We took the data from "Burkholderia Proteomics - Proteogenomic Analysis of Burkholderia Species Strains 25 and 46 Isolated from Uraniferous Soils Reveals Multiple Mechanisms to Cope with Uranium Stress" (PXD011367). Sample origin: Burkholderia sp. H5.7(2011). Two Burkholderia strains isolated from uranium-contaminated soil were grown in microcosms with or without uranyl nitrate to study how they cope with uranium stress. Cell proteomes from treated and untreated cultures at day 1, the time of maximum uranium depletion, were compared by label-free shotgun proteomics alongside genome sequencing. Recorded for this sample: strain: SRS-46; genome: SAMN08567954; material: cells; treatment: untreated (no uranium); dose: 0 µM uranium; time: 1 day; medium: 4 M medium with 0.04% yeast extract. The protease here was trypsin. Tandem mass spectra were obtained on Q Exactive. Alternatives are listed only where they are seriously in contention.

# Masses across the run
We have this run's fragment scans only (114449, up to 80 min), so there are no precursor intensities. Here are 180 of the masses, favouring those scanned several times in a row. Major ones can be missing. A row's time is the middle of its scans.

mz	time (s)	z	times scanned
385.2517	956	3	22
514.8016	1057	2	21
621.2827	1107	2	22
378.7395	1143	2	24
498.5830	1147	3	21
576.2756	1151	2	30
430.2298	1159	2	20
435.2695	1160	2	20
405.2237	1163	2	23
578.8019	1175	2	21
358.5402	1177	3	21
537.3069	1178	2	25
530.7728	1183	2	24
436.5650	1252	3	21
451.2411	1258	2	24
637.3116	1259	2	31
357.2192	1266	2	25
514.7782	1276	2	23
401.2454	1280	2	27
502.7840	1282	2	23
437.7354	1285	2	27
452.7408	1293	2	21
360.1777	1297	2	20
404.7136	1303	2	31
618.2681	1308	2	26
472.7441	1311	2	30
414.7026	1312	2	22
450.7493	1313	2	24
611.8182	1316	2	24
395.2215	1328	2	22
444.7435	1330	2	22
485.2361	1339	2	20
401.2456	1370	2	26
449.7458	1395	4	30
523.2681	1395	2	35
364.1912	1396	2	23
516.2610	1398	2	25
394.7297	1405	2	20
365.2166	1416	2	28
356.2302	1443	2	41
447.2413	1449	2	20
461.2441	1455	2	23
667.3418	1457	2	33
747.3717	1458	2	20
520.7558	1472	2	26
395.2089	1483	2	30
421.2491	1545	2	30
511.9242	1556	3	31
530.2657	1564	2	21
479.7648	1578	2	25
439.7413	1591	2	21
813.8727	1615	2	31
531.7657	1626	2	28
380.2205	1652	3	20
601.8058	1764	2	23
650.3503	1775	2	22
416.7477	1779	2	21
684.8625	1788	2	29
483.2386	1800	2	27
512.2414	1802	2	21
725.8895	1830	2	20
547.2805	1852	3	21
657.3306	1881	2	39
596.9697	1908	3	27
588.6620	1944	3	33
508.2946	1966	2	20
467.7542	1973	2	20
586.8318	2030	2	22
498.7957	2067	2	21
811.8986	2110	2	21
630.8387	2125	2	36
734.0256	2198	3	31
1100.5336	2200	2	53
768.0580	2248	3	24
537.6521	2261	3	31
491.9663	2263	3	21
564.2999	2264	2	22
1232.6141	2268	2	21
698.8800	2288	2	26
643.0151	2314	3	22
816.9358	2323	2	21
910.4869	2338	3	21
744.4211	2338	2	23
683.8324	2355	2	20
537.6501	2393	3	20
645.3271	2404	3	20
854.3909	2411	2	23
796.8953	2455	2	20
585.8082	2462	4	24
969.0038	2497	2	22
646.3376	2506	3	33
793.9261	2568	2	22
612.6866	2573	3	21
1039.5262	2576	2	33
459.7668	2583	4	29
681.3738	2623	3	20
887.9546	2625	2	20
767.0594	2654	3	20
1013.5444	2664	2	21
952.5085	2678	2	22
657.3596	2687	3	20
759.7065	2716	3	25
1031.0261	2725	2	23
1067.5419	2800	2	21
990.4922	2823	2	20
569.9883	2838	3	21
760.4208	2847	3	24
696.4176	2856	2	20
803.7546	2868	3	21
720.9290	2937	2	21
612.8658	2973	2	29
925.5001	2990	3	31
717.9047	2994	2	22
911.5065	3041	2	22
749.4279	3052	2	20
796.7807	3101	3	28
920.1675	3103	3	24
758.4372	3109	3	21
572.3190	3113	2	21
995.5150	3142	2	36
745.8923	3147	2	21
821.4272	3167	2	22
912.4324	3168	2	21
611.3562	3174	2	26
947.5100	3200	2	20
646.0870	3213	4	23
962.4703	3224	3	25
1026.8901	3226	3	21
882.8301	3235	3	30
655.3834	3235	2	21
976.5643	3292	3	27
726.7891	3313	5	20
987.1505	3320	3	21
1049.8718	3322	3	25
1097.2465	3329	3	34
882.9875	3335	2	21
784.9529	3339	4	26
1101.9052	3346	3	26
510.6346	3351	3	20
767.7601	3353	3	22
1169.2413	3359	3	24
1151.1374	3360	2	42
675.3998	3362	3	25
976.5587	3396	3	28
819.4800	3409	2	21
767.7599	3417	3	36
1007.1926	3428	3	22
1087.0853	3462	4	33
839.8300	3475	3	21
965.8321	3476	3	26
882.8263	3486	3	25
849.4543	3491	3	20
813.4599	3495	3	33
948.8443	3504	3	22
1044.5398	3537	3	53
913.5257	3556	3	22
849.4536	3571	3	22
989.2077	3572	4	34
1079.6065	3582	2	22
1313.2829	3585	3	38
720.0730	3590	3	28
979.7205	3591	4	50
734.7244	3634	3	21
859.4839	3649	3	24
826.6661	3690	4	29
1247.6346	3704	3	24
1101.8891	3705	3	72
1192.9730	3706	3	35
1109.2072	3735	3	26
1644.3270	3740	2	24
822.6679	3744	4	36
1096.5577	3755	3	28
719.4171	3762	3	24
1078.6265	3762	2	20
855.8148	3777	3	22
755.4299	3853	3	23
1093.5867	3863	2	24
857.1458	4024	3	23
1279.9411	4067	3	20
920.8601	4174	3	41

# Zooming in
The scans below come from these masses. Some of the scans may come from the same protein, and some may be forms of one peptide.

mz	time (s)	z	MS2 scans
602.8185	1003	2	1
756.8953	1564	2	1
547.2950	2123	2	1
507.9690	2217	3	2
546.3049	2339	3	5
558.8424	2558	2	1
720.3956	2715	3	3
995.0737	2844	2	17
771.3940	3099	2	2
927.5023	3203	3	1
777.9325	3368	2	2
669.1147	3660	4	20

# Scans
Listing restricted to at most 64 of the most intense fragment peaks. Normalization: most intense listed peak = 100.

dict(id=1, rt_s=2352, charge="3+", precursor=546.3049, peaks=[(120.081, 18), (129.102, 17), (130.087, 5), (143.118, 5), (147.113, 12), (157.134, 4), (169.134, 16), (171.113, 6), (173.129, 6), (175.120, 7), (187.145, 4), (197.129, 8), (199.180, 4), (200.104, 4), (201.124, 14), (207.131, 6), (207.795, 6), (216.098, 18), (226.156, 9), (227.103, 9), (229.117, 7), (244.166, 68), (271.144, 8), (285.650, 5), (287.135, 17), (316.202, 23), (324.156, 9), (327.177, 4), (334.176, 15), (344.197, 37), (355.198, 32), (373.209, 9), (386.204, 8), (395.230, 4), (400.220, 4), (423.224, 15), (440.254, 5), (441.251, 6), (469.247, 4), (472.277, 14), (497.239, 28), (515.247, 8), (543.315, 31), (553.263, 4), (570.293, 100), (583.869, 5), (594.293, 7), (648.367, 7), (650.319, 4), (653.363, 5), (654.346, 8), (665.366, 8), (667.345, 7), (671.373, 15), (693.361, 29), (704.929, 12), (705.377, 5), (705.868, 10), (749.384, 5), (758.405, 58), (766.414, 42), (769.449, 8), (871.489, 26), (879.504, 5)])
Fragment ions: -
Candidate peptides: none found

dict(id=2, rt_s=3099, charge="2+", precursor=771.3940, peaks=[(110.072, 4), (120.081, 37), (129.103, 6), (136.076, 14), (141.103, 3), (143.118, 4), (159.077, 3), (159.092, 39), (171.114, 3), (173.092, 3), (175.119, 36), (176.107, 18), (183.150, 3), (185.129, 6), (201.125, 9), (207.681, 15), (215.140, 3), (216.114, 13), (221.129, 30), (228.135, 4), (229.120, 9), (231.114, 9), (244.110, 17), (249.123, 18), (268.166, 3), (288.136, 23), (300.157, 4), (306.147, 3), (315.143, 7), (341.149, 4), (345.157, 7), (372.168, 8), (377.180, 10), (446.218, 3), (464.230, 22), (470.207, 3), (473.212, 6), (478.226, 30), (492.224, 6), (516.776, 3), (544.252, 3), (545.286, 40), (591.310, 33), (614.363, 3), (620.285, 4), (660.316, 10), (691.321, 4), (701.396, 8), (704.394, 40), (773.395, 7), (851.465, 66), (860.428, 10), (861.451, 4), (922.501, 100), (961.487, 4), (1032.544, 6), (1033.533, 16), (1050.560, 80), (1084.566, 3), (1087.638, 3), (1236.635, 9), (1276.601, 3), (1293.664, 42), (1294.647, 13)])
Fragment ions: 175.119 = y1 | 377.180 = y3 | 478.226 = y4 | 591.310 = y5 | 704.394 = y6 | 851.465 = y7 | 922.501 = y8 | 1050.560 = y9 | 1236.635 = y10 | 1293.664 = y11 | 249.123 = b2 | 306.147 = b3 | 492.224 = b4 | 620.285 = b5 | 691.321 = b6 | 1032.544 = y9-H2O | 1033.533 = y9-NH3 | 516.776 = y9-H2O²⁺ | 231.114 = b2-H2O | 288.136 = b3-H2O | 221.129 = a2 | 464.230 = a4 | 159.077 = int(TG) | 215.140 = int(LT) | 216.114 = int(GW-CO) | 244.110 = int(GW) | 345.157 = int(TGW) | 372.168 = int(GWQ) | 473.212 = int(TGWQ) | 120.081 = imm F | 159.092 = imm W
Candidate peptides: {"FTGWQAFLLTSDR": 0.99}
Source protein: THUMP domain protein (DM43_2522, A0AA88Z566, Burkholderia cepacia)

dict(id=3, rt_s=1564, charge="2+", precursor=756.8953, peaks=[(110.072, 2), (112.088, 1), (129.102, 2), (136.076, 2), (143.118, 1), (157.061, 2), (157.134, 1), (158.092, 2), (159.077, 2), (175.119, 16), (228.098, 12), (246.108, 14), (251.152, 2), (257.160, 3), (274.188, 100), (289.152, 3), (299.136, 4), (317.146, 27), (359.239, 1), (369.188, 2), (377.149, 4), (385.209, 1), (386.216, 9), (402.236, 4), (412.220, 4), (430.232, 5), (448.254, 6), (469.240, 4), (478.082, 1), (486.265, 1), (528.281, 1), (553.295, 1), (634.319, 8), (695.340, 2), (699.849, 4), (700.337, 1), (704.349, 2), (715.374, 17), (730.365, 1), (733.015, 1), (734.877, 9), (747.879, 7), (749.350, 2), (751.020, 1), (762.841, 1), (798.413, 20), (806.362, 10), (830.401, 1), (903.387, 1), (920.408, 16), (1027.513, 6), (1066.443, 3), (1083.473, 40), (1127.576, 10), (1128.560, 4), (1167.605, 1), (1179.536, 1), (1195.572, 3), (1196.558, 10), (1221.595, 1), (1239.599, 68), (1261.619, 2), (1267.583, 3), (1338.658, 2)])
Fragment ions: 175.119 = y1 | 274.188 = y2 | 486.265 = y4 | 715.374 = y7 | 830.401 = y8 | 1127.576 = y11 | 159.077 = b2 | 386.216 = b4 | 798.413 = b8 | 1027.513 = b11 | 1239.599 = b13 | 1338.658 = b14 | 158.092 = y1-NH3 | 257.160 = y2-NH3 | 469.240 = y4-NH3 | 369.188 = b4-NH3 | 1221.595 = b13-H2O | 747.879 = prec-H2O²⁺ | 112.088 = imm R-NH3
Candidate peptides: {"TGARPSIDTGAPDVR": 0.99}
Source protein: THUMP domain protein (DM43_2522, A0AA88Z566, Burkholderia cepacia)

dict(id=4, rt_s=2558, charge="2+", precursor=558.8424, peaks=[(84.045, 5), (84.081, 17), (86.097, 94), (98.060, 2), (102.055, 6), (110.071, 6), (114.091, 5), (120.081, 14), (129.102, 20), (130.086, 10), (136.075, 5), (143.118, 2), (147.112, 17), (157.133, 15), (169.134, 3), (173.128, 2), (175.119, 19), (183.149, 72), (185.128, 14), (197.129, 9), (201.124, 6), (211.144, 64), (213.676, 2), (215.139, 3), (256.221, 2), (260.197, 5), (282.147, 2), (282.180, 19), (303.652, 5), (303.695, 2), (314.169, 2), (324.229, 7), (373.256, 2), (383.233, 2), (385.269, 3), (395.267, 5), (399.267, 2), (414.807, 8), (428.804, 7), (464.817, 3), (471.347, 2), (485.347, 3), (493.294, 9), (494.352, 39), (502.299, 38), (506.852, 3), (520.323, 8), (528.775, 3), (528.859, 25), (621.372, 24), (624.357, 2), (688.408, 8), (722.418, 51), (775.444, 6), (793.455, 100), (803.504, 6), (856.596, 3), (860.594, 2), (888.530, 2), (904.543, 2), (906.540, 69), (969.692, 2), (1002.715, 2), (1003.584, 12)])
Fragment ions: -
Candidate peptides: no confident match

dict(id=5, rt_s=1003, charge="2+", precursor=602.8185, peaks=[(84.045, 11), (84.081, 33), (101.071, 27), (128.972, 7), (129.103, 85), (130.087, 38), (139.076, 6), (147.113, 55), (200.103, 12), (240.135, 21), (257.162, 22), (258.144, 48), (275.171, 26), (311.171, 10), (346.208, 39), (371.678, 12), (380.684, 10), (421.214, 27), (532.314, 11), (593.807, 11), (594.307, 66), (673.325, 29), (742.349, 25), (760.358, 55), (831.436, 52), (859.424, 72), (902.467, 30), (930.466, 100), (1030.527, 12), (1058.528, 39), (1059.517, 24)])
Fragment ions: 147.113 = y1 | 275.171 = y2 | 346.208 = y3 | 532.314 = y5 | 673.325 = b6 | 760.358 = b7 | 380.684 = b7²⁺ | 859.424 = b8 | 930.466 = b9 | 1058.528 = b10 | 129.103 = y1-H2O | 130.087 = y1-NH3 | 257.162 = y2-H2O | 258.144 = y2-NH3 | 1030.527 = y10-H2O | 742.349 = b7-H2O | 371.678 = b7-H2O²⁺ | 421.214 = b8-H2O²⁺ | 831.436 = a8 | 902.467 = a9 | 593.807 = prec-H2O²⁺ | 594.307 = prec-NH3²⁺ | 200.103 = int(AQ) | 84.045 = imm E-H2O | 84.081 = imm K-NH3 | 101.071 = imm Q
Candidate peptides: {"RNTTAESVAQK": 0.99}
Source protein: ATP-dependent RNA helicase RhlE (rhlE, A0AAX2RKY5, Burkholderia cepacia)

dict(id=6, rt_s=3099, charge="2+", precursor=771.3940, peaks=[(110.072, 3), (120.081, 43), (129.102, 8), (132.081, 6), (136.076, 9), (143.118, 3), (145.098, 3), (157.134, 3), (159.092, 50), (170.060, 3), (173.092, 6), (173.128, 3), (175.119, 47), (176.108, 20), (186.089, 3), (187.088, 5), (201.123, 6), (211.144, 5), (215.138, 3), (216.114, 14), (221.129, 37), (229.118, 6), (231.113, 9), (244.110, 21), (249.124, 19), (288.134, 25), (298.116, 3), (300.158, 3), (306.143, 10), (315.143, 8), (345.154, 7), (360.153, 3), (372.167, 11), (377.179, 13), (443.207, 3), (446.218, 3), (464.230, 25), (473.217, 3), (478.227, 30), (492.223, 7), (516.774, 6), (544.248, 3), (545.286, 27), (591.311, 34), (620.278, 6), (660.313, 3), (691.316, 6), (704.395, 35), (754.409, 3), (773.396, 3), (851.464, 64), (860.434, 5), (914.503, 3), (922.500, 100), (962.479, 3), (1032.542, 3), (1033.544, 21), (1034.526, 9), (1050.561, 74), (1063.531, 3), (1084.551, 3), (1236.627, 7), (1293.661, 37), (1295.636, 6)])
The same precursor as scan 2 and at about the same time. Recurring here: that scan's y3, y4, y5, y6, y7, y8, y9 and y11.
Fragment ions: 175.119 = y1 | 377.179 = y3 | 478.227 = y4 | 591.311 = y5 | 704.395 = y6 | 851.464 = y7 | 922.500 = y8 | 1050.561 = y9 | 1293.661 = y11 | 249.124 = b2 | 306.143 = b3 | 492.223 = b4 | 620.278 = b5 | 691.316 = b6 | 360.153 = y3-NH3 | 1032.542 = y9-H2O | 516.774 = y9-H2O²⁺ | 231.113 = b2-H2O | 288.134 = b3-H2O | 221.129 = a2 | 464.230 = a4 | 215.138 = int(LT) | 216.114 = int(GW-CO) | 244.110 = int(GW) | 315.143 = int(WQ) | 345.154 = int(TGW) | 372.167 = int(GWQ) | 443.207 = int(GWQA) | 473.217 = int(TGWQ) | 120.081 = imm F | 159.092 = imm W
Candidate peptides: {"FTGWQAFLLTSDR": 0.99}
Source protein: THUMP domain protein (DM43_2522, A0AA88Z566, Burkholderia cepacia)

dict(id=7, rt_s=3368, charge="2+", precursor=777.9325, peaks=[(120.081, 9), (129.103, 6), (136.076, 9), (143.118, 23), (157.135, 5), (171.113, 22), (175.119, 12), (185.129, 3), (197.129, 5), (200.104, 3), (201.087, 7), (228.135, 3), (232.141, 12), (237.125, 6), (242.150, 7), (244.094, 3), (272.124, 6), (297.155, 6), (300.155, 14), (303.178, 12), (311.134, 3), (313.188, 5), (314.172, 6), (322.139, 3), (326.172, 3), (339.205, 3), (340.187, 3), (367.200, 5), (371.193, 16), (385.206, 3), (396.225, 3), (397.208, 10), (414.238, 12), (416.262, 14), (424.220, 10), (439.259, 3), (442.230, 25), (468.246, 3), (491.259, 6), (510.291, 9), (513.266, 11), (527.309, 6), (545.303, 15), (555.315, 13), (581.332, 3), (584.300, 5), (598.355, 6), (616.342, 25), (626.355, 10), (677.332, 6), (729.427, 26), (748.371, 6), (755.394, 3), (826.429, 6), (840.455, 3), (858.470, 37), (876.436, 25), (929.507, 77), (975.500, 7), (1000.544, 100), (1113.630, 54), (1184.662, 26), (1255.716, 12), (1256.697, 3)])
Fragment ions: 175.119 = y1 | 232.141 = y2 | 303.178 = y3 | 416.262 = y4 | 545.303 = y5 | 616.342 = y6 | 729.427 = y7 | 858.470 = y8 | 929.507 = y9 | 1000.544 = y10 | 1113.630 = y11 | 1184.662 = y12 | 171.113 = b2 | 300.155 = b3 | 371.193 = b4 | 442.230 = b5 | 555.315 = b6 | 626.355 = b7 | 826.429 = b9 | 840.455 = y8-H2O | 424.220 = b5-H2O | 143.118 = a2 | 414.238 = a5 | 598.355 = a7 | 157.135 = int(AL-CO) | 185.129 = int(AL) | 201.087 = int(EA) | 242.150 = int(IAG) | 272.124 = int(EAA) | 314.172 = int(LEA) | 385.206 = int(LEAA)
Candidate peptides: {"GLEAALAAELAEIAGR": 0.99}
Source protein: THUMP domain protein (DM43_2522, A0AA88Z566, Burkholderia cepacia)

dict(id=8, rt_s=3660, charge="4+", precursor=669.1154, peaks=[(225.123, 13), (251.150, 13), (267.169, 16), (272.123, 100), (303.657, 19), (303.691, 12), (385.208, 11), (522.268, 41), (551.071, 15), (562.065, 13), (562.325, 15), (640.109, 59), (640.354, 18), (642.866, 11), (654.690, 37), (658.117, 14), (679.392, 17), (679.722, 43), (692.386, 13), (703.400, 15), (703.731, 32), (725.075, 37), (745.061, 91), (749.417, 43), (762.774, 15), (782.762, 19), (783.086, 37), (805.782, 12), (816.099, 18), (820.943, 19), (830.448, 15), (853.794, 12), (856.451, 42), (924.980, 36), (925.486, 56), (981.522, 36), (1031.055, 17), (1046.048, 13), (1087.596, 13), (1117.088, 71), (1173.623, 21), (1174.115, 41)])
Fragment ions: -
Candidate peptides: unidentified

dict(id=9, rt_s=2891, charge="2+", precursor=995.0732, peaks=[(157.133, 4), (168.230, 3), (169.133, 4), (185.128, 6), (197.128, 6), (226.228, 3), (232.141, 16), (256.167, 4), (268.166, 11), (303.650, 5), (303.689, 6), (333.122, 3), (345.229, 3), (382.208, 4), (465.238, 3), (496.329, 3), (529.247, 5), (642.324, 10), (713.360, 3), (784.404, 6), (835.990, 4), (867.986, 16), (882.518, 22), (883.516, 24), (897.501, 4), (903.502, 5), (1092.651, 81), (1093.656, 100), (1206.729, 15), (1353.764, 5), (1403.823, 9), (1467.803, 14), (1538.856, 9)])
Fragment ions: -
Candidate peptides: unassigned

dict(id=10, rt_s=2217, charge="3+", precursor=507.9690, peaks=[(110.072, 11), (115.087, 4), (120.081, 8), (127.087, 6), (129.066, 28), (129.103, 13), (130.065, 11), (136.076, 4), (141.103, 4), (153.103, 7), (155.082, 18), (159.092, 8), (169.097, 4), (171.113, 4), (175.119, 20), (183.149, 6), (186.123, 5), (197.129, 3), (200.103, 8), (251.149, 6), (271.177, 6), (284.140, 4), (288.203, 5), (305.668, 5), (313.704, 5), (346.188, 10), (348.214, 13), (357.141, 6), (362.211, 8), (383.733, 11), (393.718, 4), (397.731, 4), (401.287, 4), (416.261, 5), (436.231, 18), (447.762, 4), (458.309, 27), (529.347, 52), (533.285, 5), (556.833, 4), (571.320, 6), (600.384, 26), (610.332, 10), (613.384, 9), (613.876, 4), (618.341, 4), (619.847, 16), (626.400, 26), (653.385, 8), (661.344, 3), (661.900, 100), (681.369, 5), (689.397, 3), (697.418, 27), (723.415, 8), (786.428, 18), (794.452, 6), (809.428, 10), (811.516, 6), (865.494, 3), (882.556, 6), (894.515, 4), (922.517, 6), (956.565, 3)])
Fragment ions: 175.119 = y1 | 288.203 = y2 | 401.287 = y3 | 458.309 = y4 | 529.347 = y5 | 600.384 = y6 | 556.833 = y10²⁺ | 661.900 = y12²⁺ | 697.418 = y13²⁺ | 129.066 = b2 | 200.103 = b3 | 809.428 = b8 | 922.517 = b9 | 271.177 = y2-NH3 | 653.385 = y12-NH3²⁺ | 894.515 = a9 | 141.103 = int(AP-CO) | 169.097 = int(AP) | 171.113 = int(GI) | 610.332 = int(PLREN) | 723.415 = int(PLRENL)
Candidate peptides: {"GAAPLRENLAAGILR": 0.99}
Source protein: THUMP domain protein (DM43_2522, A0AA88Z566, Burkholderia cepacia)
Another precursor seems to contribute: HLGQPWAPGSDAGKPLAGLR (4+, m/z 507.78): 251.149 = b2 | 416.261 = y4 | 436.231 = b4 | 533.285 = b5 | 626.400 = y6 | 811.516 = y8 | 882.556 = y9

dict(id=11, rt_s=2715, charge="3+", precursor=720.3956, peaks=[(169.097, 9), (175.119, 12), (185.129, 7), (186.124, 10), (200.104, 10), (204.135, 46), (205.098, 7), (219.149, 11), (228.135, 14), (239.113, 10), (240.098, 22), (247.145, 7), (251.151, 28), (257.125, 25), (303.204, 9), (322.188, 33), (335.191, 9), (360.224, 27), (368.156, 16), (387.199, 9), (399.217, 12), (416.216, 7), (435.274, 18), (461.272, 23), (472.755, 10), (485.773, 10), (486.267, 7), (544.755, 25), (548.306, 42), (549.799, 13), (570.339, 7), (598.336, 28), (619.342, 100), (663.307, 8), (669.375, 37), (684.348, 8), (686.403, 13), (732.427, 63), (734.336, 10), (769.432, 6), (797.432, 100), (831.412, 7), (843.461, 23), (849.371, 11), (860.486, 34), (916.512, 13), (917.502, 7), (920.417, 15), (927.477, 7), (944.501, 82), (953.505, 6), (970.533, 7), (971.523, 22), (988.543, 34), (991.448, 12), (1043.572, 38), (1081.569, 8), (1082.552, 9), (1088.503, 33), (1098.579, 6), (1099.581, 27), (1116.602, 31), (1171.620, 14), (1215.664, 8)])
Fragment ions: 916.512 = y9 | 1116.602 = y11 | 686.403 = y13²⁺ | 205.098 = b2 | 1043.572 = b10 | 843.461 = b16²⁺ | 971.523 = b19²⁺ | 1099.581 = y11-NH3 | 549.799 = y11-H2O²⁺ | 927.477 = b18-NH3²⁺
Candidate peptides: {"GFAVVAGE[+57.0215]VRSLAQRSANAAK": 0.25}
Source protein: Aerotaxis receptor Aer (WJ68_12705, A0ABD4E111, Burkholderia ubonensis), if the peptide is right

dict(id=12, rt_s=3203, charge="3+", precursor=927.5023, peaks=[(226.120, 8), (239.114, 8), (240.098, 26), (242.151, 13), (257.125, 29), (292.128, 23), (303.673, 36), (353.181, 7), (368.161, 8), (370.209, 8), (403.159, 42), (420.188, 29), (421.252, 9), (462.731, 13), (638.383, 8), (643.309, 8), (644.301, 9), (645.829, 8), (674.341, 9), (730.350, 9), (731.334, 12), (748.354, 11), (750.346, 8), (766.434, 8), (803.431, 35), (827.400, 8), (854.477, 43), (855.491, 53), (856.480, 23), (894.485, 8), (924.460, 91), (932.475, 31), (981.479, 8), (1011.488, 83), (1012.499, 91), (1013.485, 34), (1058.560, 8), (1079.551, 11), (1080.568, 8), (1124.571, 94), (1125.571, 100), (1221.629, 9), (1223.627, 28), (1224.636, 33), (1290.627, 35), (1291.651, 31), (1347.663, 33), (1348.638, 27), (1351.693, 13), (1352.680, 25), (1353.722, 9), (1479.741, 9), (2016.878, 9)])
Fragment ions: -
Candidate peptides: no confident match

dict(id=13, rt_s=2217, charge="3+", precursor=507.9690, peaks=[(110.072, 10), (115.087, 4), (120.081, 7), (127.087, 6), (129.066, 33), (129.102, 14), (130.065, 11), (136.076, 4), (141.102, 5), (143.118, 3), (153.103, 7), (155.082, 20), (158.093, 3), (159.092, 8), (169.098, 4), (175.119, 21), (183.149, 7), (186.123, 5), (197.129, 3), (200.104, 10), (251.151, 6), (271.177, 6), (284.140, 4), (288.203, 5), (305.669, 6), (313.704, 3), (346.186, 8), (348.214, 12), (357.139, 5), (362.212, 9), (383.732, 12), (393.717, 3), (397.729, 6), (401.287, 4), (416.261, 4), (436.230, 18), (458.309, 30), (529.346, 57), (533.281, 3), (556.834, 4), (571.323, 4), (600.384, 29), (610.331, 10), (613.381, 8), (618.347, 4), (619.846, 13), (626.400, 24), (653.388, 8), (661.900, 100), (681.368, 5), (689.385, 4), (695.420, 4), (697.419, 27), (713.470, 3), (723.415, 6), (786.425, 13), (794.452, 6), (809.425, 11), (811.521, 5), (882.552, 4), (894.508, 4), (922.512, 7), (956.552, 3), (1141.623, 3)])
The same precursor as scan 10 and at about the same time. Shared peaks include that scan's y2, y3, y4, y5, y6, y10²⁺, y12²⁺ and y13²⁺.
Fragment ions: 175.119 = y1 | 288.203 = y2 | 401.287 = y3 | 458.309 = y4 | 529.346 = y5 | 600.384 = y6 | 713.470 = y7 | 956.552 = y9 | 556.834 = y10²⁺ | 661.900 = y12²⁺ | 697.419 = y13²⁺ | 129.066 = b2 | 200.104 = b3 | 809.425 = b8 | 922.512 = b9 | 158.093 = y1-NH3 | 271.177 = y2-NH3 | 653.388 = y12-NH3²⁺ | 141.102 = int(AP-CO) | 169.098 = int(AP) | 610.331 = int(PLREN) | 723.415 = int(PLRENL)
Candidate peptides: {"GAAPLRENLAAGILR": 0.99}
Source protein: THUMP domain protein (DM43_2522, A0AA88Z566, Burkholderia cepacia)
Another precursor seems to contribute: HLGQPWAPGSDAGKPLAGLR (4+, m/z 507.78): 251.151 = b2 | 416.261 = y4 | 436.230 = b4 | 533.281 = b5 | 626.400 = y6 | 811.521 = y8 | 882.552 = y9

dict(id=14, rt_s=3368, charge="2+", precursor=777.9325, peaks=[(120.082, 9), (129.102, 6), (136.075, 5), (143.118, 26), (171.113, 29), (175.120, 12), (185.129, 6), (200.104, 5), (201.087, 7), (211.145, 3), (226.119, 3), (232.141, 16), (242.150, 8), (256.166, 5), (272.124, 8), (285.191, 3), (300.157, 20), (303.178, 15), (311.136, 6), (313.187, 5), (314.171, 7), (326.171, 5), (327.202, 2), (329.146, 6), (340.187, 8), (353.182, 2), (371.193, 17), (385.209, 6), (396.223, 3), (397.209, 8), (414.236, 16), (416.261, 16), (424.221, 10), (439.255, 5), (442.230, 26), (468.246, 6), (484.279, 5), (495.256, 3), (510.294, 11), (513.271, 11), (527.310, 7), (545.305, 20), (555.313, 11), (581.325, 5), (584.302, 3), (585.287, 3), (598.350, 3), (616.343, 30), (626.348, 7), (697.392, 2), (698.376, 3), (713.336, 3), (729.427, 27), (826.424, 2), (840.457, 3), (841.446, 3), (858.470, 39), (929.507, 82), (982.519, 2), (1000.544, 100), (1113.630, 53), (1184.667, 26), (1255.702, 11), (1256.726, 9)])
The same precursor as scan 7 and at about the same time. Shared peaks include scan 7's y5, y6, y7, y8, y9, y10, y11 and y12.
Fragment ions: 175.120 = y1 | 232.141 = y2 | 303.178 = y3 | 416.261 = y4 | 545.305 = y5 | 616.343 = y6 | 729.427 = y7 | 858.470 = y8 | 929.507 = y9 | 1000.544 = y10 | 1113.630 = y11 | 1184.667 = y12 | 1255.702 = y13 | 171.113 = b2 | 300.157 = b3 | 371.193 = b4 | 442.230 = b5 | 555.313 = b6 | 626.348 = b7 | 697.392 = b8 | 840.457 = y8-H2O | 841.446 = y8-NH3 | 353.182 = b4-H2O | 424.221 = b5-H2O | 143.118 = a2 | 414.236 = a5 | 185.129 = int(AL) | 201.087 = int(EA) | 242.150 = int(IAG) | 256.166 = int(AAL) | 272.124 = int(EAA) | 314.171 = int(LEA) | 327.202 = int(AALA) | 385.209 = int(LEAA)
Candidate peptides: {"GLEAALAAELAEIAGR": 0.99}
Source protein: THUMP domain protein (DM43_2522, A0AA88Z566, Burkholderia cepacia)

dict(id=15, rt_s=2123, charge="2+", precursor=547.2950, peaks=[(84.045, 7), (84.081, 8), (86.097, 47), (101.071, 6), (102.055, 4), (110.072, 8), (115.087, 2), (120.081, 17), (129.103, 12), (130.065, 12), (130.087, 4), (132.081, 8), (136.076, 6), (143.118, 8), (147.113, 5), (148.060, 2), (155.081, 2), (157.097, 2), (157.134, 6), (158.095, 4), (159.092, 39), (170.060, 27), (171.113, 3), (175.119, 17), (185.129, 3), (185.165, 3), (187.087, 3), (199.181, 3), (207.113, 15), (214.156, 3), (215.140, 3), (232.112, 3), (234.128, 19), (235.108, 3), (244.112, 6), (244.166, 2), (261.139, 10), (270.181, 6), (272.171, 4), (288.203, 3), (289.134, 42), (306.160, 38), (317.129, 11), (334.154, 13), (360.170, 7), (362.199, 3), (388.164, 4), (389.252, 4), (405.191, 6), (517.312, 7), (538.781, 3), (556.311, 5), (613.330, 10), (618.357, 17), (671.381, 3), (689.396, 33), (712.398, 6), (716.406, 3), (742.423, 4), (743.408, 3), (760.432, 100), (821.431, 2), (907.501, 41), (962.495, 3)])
Fragment ions: 175.119 = y1 | 288.203 = y2 | 389.252 = y3 | 517.312 = y4 | 618.357 = y5 | 689.396 = y6 | 760.432 = y7 | 907.501 = y8 | 334.154 = b2 | 405.191 = b3 | 158.095 = y1-NH3 | 671.381 = y6-H2O | 742.423 = y7-H2O | 743.408 = y7-NH3 | 306.160 = a2 | 538.781 = prec-NH3²⁺ | 215.140 = int(TL) | 84.045 = imm Q-NH3 | 86.097 = imm L/I | 101.071 = imm Q | 120.081 = imm F | 159.092 = imm W
Candidate peptides: {"WFAATQTLR": 0.99}
Source protein: THUMP domain protein (DM43_2522, A0AA88Z566, Burkholderia cepacia)
Another precursor seems to contribute: GVLLVGPPGTGK (2+, m/z 547.83): 147.113 = y1 | 157.097 = b2 | 270.181 = b3 | 556.311 = y6 | 613.330 = y7 | 712.398 = y8

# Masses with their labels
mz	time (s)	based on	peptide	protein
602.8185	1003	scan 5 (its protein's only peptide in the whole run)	RNTTAESVAQK	rhlE (rests on one peptide)
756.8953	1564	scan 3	TGARPSIDTGAPDVR	THUMP domain protein (A0AA88Z566)
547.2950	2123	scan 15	WFAATQTLR	THUMP domain protein (A0AA88Z566)
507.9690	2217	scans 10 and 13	GAAPLRENLAAGILR	THUMP domain protein (A0AA88Z566)
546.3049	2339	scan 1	unknown	-
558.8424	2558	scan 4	unknown	-
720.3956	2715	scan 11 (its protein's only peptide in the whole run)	GFAVVAGE[+57.0215]VRSLAQRSANAAK (only a guess)	Aerotaxis receptor Aer (A0ABD4E111), if the peptide is right (rests on one peptide)
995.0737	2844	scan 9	unknown	-
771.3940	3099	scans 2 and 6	FTGWQAFLLTSDR	THUMP domain protein (A0AA88Z566)
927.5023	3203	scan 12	unknown	-
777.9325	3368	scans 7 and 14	GLEAALAAELAEIAGR	THUMP domain protein (A0AA88Z566)
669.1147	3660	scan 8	unknown	-

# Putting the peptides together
- Scans 2, 3, 6, 7, 10, 13, 14 and 15: 5 peptides of THUMP domain protein (DM43_2522, A0AA88Z566, Burkholderia cepacia). These scans cover residues 16-31, 97-105, 137-151, 182-196 and 375-387 of its 433 residues.